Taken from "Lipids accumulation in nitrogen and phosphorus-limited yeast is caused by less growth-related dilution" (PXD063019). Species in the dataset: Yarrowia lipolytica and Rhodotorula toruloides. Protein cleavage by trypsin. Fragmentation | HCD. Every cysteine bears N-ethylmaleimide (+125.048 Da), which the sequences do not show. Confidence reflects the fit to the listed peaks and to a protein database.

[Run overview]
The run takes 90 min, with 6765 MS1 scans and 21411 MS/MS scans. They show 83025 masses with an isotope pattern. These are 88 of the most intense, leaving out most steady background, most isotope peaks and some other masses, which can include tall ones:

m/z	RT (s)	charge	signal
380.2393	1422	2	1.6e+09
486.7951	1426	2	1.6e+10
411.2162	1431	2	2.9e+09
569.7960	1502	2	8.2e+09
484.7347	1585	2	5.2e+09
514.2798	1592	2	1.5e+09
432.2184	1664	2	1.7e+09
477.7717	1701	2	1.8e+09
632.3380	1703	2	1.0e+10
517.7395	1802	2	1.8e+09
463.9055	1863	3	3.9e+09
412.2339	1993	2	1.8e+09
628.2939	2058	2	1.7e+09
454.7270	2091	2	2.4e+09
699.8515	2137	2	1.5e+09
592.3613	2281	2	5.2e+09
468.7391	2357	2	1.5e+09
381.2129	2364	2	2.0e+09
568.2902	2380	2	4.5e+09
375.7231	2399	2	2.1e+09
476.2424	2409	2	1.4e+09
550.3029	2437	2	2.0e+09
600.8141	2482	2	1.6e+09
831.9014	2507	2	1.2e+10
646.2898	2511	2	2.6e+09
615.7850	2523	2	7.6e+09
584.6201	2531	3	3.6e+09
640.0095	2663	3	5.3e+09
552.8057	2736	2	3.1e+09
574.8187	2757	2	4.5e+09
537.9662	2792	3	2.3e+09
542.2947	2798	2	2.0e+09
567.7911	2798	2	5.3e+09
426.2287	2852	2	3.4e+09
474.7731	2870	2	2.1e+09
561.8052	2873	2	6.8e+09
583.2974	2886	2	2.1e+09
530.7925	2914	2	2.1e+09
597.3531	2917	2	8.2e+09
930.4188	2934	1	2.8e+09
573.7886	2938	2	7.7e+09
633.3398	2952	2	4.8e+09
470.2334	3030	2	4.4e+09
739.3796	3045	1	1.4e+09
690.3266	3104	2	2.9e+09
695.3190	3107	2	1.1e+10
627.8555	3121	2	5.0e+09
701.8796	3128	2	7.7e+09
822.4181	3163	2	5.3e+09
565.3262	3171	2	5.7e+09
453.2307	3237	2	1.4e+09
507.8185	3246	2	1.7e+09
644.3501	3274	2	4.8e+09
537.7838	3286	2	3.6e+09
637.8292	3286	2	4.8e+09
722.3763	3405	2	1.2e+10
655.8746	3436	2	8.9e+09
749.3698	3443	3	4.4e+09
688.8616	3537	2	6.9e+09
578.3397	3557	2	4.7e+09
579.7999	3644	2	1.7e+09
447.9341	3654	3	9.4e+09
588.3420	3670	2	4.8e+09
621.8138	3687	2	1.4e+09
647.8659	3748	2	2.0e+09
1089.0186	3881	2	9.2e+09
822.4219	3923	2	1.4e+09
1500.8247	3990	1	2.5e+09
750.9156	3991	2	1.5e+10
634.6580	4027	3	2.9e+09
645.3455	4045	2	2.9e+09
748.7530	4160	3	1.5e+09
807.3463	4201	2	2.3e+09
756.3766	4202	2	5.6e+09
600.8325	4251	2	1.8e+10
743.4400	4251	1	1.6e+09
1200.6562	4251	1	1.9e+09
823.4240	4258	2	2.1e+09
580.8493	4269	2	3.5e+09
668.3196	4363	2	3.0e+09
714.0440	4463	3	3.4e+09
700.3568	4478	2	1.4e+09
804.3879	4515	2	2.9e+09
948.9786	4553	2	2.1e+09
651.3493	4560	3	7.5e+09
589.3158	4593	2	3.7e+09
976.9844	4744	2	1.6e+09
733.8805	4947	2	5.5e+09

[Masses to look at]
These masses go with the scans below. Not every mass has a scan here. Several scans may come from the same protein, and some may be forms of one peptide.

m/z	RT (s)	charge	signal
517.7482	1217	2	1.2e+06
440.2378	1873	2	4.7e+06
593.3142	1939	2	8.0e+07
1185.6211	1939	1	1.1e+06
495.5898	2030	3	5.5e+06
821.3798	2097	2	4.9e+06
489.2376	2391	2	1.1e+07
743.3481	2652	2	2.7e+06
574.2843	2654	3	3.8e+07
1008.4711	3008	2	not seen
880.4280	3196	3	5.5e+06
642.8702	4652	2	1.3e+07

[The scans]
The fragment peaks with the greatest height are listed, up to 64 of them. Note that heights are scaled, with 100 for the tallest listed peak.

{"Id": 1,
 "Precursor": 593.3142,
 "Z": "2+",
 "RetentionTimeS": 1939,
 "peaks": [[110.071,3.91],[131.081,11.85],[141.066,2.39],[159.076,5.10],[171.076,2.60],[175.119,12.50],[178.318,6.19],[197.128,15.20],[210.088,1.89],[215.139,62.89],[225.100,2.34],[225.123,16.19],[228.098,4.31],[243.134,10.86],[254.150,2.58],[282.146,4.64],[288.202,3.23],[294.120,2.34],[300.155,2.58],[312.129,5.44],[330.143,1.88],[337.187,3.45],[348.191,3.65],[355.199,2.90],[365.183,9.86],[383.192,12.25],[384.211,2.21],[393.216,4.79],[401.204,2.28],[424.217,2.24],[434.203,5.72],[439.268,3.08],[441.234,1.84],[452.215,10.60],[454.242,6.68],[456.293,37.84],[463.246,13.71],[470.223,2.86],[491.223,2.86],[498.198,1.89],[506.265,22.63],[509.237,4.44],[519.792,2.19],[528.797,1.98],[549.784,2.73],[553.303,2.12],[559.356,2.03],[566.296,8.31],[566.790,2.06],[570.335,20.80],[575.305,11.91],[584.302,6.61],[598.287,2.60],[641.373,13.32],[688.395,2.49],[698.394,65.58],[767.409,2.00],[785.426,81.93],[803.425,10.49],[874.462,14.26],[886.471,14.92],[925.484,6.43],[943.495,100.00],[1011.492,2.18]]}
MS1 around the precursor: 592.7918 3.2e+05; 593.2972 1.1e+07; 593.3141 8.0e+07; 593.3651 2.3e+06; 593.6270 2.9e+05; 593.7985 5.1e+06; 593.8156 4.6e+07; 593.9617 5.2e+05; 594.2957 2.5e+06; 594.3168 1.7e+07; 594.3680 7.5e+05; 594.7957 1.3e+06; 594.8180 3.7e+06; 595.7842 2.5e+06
Explained peaks: 175.119 = y1, 288.202 = y2, 456.293 = y4, 570.335 = y5, 641.373 = y6, 698.394 = y7, 785.426 = y8, 393.216 = y8++, 886.471 = y9, 943.495 = y10, 528.797 = y11++, 243.134 = b2, 300.155 = b3, 401.204 = b4, 439.268 = y4-NH3, 553.303 = y5-NH3, 767.409 = y8-H2O, 384.211 = y8-H2O++, 925.484 = y10-H2O, 463.246 = y10-H2O++, 519.792 = y11-H2O++, 225.123 = b2-H2O, 282.146 = b3-H2O, 383.192 = b4-H2O, 470.223 = b5-H2O, 598.287 = b7-H2O, 215.139 = a2, 131.081 = int(GT-CO), 141.066 = int(GT-H2O), 159.076 = int(GT), 330.143 = int(SGAN)
Peptide: EIGTSGANPAIR
Estimated confidence: very strong, 99%

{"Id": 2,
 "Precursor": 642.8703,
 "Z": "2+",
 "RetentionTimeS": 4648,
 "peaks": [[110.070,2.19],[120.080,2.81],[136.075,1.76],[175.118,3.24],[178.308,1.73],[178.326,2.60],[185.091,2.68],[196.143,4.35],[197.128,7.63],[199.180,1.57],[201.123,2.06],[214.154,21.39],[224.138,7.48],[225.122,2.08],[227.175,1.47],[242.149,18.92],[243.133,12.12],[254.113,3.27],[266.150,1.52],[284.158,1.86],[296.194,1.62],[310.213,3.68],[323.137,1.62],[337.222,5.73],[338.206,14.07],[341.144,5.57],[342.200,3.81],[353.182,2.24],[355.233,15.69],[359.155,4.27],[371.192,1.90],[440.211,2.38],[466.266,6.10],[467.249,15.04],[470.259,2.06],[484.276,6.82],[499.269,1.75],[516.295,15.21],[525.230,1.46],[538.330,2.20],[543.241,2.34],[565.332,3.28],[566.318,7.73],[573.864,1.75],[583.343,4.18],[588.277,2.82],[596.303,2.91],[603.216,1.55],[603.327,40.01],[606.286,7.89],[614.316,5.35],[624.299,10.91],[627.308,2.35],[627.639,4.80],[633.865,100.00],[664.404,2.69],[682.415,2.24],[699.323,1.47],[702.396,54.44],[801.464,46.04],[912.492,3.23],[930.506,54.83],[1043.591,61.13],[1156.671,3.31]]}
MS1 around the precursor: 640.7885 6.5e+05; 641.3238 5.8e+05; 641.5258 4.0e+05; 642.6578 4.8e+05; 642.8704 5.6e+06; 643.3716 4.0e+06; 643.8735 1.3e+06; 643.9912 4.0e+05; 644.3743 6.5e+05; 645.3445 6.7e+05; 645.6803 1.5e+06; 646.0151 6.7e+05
Explained peaks: 175.118 = y1, 516.295 = y4, 603.327 = y5, 702.396 = y6, 801.464 = y7, 930.506 = y8, 1043.591 = y9, 1156.671 = y10, 242.149 = b2, 355.233 = b3, 484.276 = b4, 583.343 = b5, 682.415 = b6, 499.269 = y4-NH3, 912.492 = y8-H2O, 224.138 = b2-H2O, 225.122 = b2-NH3, 337.222 = b3-H2O, 338.206 = b3-NH3, 466.266 = b4-H2O, 467.249 = b4-NH3, 565.332 = b5-H2O, 566.318 = b5-NH3, 664.404 = b6-H2O, 214.154 = a2, 633.865 = p-H2O++, 185.091 = int(SP), 199.180 = int(LL-CO), 227.175 = int(LL), 243.133 = int(LE), 266.150 = int(VSP-H2O), 284.158 = int(VSP), 342.200 = int(LEV)
Peptide: QLLEVVSPLMR
Estimated confidence: very strong, 99%

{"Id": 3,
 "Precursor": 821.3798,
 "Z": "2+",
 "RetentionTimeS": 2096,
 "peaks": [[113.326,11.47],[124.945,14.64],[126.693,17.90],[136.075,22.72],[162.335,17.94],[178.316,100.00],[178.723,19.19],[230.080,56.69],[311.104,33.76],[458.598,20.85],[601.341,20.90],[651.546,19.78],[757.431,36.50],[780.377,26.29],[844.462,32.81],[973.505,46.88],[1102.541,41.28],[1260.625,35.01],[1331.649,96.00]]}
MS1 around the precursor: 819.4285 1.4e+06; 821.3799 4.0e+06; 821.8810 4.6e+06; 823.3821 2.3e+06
Explained peaks: 601.341 = y6, 757.431 = y8, 844.462 = y9, 973.505 = y10, 1102.541 = y11, 1260.625 = y13, 1331.649 = y14, 311.104 = b2, 136.075 = immonium Y
Peptide: YM(+15.99)AGTEESGVGLQAGR
Estimated confidence: strong, 90%

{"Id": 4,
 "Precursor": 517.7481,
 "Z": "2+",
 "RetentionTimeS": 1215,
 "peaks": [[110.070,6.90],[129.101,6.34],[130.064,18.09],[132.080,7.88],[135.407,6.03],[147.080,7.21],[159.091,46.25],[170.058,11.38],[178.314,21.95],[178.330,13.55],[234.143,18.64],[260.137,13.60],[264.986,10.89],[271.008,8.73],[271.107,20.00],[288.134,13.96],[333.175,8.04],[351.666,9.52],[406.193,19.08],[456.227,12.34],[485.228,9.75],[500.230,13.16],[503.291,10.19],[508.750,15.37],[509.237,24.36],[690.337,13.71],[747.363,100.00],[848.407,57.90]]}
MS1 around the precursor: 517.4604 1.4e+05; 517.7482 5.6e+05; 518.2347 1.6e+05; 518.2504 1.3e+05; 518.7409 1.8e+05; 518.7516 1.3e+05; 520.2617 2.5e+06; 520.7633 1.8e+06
Explained peaks: 234.143 = y2, 406.193 = y4, 690.337 = y7, 747.363 = y8, 848.407 = y9, 288.134 = b2, 129.101 = y1-H2O, 260.137 = a2, 508.750 = p-H2O++, 509.237 = p-NH3++, 159.091 = immonium W
Peptide: WTGGVQGDSK
Estimated confidence: very strong, 99%

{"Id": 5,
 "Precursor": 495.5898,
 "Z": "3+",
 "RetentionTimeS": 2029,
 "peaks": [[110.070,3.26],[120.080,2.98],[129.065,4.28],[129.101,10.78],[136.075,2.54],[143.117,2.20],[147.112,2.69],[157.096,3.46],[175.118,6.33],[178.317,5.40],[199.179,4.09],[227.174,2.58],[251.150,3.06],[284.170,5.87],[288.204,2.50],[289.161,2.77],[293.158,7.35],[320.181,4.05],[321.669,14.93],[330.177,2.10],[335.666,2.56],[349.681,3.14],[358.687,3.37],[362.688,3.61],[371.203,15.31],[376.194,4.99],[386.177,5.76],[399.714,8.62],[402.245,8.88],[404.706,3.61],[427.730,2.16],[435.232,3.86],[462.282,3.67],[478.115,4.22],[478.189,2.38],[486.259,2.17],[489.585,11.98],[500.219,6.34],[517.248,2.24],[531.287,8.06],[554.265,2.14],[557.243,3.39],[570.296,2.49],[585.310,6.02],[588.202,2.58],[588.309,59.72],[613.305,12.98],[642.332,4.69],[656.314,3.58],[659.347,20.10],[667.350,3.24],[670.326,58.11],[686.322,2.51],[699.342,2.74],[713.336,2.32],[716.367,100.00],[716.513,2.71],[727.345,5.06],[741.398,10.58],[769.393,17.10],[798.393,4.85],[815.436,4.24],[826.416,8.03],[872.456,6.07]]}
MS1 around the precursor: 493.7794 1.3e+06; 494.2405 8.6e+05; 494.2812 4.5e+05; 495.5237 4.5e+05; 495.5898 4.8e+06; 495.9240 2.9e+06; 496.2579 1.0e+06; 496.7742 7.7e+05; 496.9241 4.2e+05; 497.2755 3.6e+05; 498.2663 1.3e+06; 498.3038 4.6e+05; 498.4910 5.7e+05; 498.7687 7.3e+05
Explained peaks: 175.118 = y1, 288.204 = y2, 402.245 = y3, 531.287 = y4, 588.309 = y5, 659.347 = y6, 330.177 = y6++, 716.367 = y7, 358.687 = y7++, 815.436 = y8, 872.456 = y9, 386.177 = b4, 500.219 = b6, 613.305 = b7, 670.326 = b8, 335.666 = b8++, 769.393 = b9, 826.416 = b10, 570.296 = y5-H2O, 699.342 = y7-NH3, 349.681 = y7-H2O++, 427.730 = y9-H2O++, 376.194 = b9-H2O++, 404.706 = b10-H2O++, 585.310 = a7, 642.332 = a8, 741.398 = a9, 489.585 = p-H2O+++, 129.065 = int(GA), 129.101 = int(GV-CO), 157.096 = int(GV)
Peptide: GGRDGGIGVGAGENLR
Estimated confidence: very strong, 99%

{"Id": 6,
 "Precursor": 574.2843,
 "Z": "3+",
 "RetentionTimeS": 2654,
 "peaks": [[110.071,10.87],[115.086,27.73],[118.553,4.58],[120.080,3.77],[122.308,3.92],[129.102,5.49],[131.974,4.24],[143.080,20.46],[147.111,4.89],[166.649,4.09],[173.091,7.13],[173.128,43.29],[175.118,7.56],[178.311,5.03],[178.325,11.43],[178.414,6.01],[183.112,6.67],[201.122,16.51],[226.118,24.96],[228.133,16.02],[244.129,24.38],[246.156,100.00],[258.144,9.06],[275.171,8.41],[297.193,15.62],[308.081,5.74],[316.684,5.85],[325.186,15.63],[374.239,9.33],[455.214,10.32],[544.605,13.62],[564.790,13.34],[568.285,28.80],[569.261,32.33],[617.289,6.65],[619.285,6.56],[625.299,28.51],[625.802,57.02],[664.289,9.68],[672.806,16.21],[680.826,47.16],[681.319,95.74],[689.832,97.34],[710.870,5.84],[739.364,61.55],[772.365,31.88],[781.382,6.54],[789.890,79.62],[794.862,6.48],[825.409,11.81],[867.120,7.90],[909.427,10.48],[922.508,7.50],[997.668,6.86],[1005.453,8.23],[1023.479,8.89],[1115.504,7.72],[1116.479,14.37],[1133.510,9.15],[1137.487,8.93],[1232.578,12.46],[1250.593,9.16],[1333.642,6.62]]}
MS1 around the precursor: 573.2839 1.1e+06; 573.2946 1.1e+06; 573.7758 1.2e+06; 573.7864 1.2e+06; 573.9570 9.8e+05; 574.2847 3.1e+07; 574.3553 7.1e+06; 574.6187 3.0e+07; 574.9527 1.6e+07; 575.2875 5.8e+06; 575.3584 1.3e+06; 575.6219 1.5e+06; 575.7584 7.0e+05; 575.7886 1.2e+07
Explained peaks: 175.118 = y1, 246.156 = y2, 625.299 = y5, 772.365 = y6, 909.427 = y7, 455.214 = y7++, 1023.479 = y8, 1137.487 = y9, 569.261 = y9++, 1250.593 = y10, 625.802 = y10++, 689.832 = y11++, 739.364 = y12++, 789.890 = y13++, 825.409 = y14++, 143.080 = b2, 244.129 = b3, 680.826 = b12++, 1005.453 = y8-H2O, 1232.578 = y10-H2O, 617.289 = y10-NH3++, 681.319 = y11-NH3++, 781.382 = y13-NH3++, 226.118 = b3-H2O, 325.186 = b4-H2O, 115.086 = a2, 568.285 = p-H2O+++, 173.091 = int(AT), 173.128 = int(TV-CO), 183.112 = int(TV-H2O), 201.122 = int(TV), 228.133 = int(VQ), 110.071 = immonium H, 120.080 = immonium F
Peptide: AATVQLNNHFYTDAR
Estimated confidence: very strong, 99%

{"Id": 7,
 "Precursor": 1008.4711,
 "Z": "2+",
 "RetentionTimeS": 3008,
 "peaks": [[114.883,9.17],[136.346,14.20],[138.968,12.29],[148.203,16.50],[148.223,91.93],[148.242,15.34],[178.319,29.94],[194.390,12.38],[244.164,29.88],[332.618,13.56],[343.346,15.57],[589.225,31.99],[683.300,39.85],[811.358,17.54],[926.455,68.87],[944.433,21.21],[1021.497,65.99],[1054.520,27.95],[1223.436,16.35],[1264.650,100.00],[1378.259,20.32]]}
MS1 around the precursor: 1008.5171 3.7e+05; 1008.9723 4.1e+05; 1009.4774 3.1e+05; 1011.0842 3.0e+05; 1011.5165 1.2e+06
Explained peaks: 244.164 = y2, 926.455 = y9, 1054.520 = y11, 1264.650 = y13, 589.225 = b5, 944.433 = b8-H2O
Peptide: AMEQEYPIGAPGEQGVDPK
Estimated confidence: strong, 90%

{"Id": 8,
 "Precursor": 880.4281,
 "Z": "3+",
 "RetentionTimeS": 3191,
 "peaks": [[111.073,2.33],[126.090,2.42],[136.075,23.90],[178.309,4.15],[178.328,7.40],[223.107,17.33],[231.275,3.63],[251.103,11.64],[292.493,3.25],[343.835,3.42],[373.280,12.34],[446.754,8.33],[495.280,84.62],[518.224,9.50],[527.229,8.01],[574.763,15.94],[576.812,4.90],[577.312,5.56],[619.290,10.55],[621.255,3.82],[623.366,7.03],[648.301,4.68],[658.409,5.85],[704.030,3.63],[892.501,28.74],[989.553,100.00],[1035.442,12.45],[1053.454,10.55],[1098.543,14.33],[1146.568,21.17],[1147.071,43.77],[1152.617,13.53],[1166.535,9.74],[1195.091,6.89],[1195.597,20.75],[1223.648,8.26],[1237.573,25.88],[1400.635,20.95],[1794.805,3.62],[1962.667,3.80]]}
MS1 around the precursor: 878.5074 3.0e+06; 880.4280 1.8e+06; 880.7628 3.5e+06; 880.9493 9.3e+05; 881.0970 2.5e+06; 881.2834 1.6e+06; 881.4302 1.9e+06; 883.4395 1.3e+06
Explained peaks: 623.366 = y5, 892.501 = y8, 446.754 = y8++, 989.553 = y9, 495.280 = y9++, 1152.617 = y10, 576.812 = y10++, 1223.648 = y11, 1146.568 = y23++, 1195.091 = y24++, 251.103 = b2, 223.107 = a2, 136.075 = immonium Y, 577.312 = y10++ isotope, 1147.071 = y23++ isotope
Peptide: SYPPPPSGDSSSGSLAYPPATPHLTR
Estimated confidence: strong, 90%

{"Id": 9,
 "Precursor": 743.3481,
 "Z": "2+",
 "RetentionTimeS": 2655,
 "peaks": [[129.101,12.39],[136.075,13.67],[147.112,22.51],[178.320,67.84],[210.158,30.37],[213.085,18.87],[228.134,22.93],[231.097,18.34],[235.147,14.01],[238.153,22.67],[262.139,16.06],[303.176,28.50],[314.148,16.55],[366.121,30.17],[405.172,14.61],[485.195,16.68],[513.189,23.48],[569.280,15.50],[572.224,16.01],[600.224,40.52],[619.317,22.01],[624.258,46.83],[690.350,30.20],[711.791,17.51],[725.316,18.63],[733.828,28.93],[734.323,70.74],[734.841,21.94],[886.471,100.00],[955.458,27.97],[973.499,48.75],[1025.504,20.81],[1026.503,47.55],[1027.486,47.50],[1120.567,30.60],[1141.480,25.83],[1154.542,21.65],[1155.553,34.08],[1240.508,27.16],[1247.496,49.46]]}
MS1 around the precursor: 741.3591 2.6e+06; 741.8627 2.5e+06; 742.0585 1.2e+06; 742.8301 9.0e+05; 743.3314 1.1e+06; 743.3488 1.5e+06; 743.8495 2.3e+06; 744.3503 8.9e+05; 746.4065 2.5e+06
Explained peaks: 303.176 = y2, 619.317 = y5, 690.350 = y6, 886.471 = y8, 973.499 = y9, 1120.567 = y10, 366.121 = b2, 513.189 = b3, 600.224 = b4, 485.195 = a3, 572.224 = a4
Peptide: CHFSPVATTNQR
Estimated confidence: very strong, 99%

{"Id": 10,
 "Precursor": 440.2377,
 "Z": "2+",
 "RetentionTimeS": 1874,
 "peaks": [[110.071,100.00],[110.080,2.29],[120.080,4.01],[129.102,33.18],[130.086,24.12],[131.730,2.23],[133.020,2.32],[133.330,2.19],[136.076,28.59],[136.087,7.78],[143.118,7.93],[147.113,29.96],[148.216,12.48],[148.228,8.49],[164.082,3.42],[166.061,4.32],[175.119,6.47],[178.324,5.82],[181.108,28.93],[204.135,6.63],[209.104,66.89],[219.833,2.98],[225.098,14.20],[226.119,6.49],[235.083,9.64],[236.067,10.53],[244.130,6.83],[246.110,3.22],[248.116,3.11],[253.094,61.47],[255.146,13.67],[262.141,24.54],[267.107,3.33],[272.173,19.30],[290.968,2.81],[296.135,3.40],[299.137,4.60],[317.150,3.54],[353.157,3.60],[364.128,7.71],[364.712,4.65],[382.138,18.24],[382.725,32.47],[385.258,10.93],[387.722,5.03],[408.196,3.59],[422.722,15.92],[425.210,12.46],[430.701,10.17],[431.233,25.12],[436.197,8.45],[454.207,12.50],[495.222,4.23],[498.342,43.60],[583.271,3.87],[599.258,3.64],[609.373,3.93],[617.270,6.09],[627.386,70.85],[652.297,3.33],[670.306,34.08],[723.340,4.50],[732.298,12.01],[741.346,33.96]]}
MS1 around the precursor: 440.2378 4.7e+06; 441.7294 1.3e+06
Explained peaks: 175.119 = y1, 272.173 = y2, 385.258 = y3, 498.342 = y4, 627.386 = y5, 382.725 = y6++, 253.094 = b2, 382.138 = b3, 495.222 = b4, 248.116 = b4++, 255.146 = y2-NH3, 609.373 = y5-H2O, 235.083 = b2-H2O, 364.128 = b3-H2O, 225.098 = a2, 431.233 = p-H2O++, 267.107 = int(HE), 110.071 = immonium H
Peptide: DHELIPR
Estimated confidence: very strong, 99%

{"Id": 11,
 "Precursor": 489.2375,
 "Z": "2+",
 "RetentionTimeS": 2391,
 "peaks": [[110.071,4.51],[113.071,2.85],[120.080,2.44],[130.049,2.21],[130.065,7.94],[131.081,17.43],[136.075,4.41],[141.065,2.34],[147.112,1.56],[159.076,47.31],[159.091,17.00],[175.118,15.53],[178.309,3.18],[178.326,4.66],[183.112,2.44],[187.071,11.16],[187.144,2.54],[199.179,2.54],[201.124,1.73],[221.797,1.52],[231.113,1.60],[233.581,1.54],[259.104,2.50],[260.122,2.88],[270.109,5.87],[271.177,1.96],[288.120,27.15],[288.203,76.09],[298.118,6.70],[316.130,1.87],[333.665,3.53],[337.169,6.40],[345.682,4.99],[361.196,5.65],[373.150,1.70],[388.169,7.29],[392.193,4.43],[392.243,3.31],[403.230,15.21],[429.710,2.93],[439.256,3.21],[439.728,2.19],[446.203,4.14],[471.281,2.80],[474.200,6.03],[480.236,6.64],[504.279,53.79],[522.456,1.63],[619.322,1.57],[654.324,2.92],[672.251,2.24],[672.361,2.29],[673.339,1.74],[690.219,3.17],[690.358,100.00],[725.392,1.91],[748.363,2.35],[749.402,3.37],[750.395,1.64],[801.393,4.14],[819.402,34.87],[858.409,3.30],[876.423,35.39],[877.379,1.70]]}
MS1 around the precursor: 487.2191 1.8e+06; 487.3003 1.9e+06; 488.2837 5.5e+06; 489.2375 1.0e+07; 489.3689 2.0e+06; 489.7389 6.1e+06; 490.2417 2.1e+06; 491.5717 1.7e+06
Explained peaks: 175.118 = y1, 288.203 = y2, 403.230 = y3, 504.279 = y4, 690.358 = y5, 345.682 = y5++, 819.402 = y6, 876.423 = y7, 159.076 = b2, 288.120 = b3, 474.200 = b4, 271.177 = y2-NH3, 337.169 = y5-NH3++, 801.393 = y6-H2O, 858.409 = y7-H2O, 429.710 = y7-H2O++, 141.065 = b2-H2O, 270.109 = b3-H2O, 131.081 = a2, 260.122 = a3, 446.203 = a4, 480.236 = p-H2O++, 187.071 = int(GE), 298.118 = int(EW-H2O), 316.130 = int(EW), 373.150 = int(GEW), 159.091 = immonium W
Peptide: TGEWTDIR
Estimated confidence: very strong, 99%

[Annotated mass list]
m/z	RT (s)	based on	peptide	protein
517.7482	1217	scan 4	WTGGVQGDSK	Polysaccharide lyase family 14 protein (A0A0K3CKN2)
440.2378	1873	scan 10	DHELIPR	BY PROTMAP: gi|472586101|gb|EMS23643.1| Mpe1-like protein [Rhodosporidium toruloides NP11] gi|647395494|emb|CDR36949.1| RHTO0S02e08944g1_1 [Rhodosporidium toruloides] (A0A0K3C655)
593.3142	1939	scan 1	EIGTSGANPAIR	RHTO0S04e09758g1_1 (A0A061AQ89)
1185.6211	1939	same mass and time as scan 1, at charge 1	EIGTSGANPAIR	RHTO0S04e09758g1_1 (A0A061AQ89)
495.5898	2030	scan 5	GGRDGGIGVGAGENLR	BY PROTMAP: gi|472581323|gb|EMS19067.1| Set and Cytidine deaminase-like domain containing protein [Rhodosporidium toruloides NP11] gi|647399877|emb|CDR44858.1| RHTO0S10e01926g1_1 [Rhodosporidium to... (A0A0K3CG34)
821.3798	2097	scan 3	YM(+15.99)AGTEESGVGLQAGR	BY PROTMAP: gi|472586101|gb|EMS23643.1| Mpe1-like protein [Rhodosporidium toruloides NP11] gi|647395494|emb|CDR36949.1| RHTO0S02e08944g1_1 [Rhodosporidium toruloides] (A0A0K3C655)
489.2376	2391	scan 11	TGEWTDIR	Polysaccharide lyase family 14 protein (A0A0K3CKN2)
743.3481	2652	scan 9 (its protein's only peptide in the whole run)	CHFSPVATTNQR	BY PROTMAP: gi|472582587|gb|EMS20265.1| WD repeat protein [Rhodosporidium toruloides NP11] gi|647399093|emb|CDR43533.1| RHTO0S08e02740g1_1 [Rhodosporidium toruloides] (A0A0K3CIB8) (rests on one peptide)
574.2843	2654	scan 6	AATVQLNNHFYTDAR	RHTO0S04e09758g1_1 (A0A061AQ89)
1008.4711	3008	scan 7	AMEQEYPIGAPGEQGVDPK	BY PROTMAP: gi|472588188|gb|EMS25660.1| nucleoporin [Rhodosporidium toruloides NP11] gi|647395974|emb|CDR37945.1| RHTO0S03e01200g1_1 [Rhodosporidium toruloides] (A0A0K3CMG7)
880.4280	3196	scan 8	SYPPPPSGDSSSGSLAYPPATPHLTR	BY PROTMAP: gi|472581323|gb|EMS19067.1| Set and Cytidine deaminase-like domain containing protein [Rhodosporidium toruloides NP11] gi|647399877|emb|CDR44858.1| RHTO0S10e01926g1_1 [Rhodosporidium to... (A0A0K3CG34)
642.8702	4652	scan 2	QLLEVVSPLMR	BY PROTMAP: gi|472588188|gb|EMS25660.1| nucleoporin [Rhodosporidium toruloides NP11] gi|647395974|emb|CDR37945.1| RHTO0S03e01200g1_1 [Rhodosporidium toruloides] (A0A0K3CMG7)

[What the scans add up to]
- Scans 1 and 6: 2 peptides of RHTO0S04e09758g1_1 (RHTO0S_04e09758g, A0A061AQ89). These scans cover residues 27-41 and 48-59 of its 1096 residues.
- Scans 2 and 7: 2 peptides of BY PROTMAP: gi|472588188|gb|EMS25660.1| nucleoporin [Rhodosporidium toruloides NP11] gi|647395974|emb|CDR37945.1| RHTO0S03e01200g1_1 [Rhodosporidium toruloides] (FGENESH: predicted gene_8.77, A0A0K3CMG7). These scans cover residues 270-288 and 1410-1420 of its 2003 residues.
- Scans 3 and 10: 2 peptides of BY PROTMAP: gi|472586101|gb|EMS23643.1| Mpe1-like protein [Rhodosporidium toruloides NP11] gi|647395494|emb|CDR36949.1| RHTO0S02e08944g1_1 [Rhodosporidium toruloides] (FGENESH: predicted gene_1.179, A0A0K3C655). These scans cover residues 63-69 and 91-106 of its 680 residues.
- Scans 4 and 11: 2 peptides of Polysaccharide lyase family 14 protein (FGENESH: predicted gene_7.12, A0A0K3CKN2). These scans cover residues 313-322 and 452-459 of its 636 residues.
- Scans 5 and 8: 2 peptides of BY PROTMAP: gi|472581323|gb|EMS19067.1| Set and Cytidine deaminase-like domain containing protein [Rhodosporidium toruloides NP11] gi|647399877|emb|CDR44858.1| RHTO0S10e01926g1_1 [Rhodosporidium to... (FGENESH: predicted gene_6.320, A0A0K3CG34). These scans cover residues 125-150 and 694-709 of its 712 residues.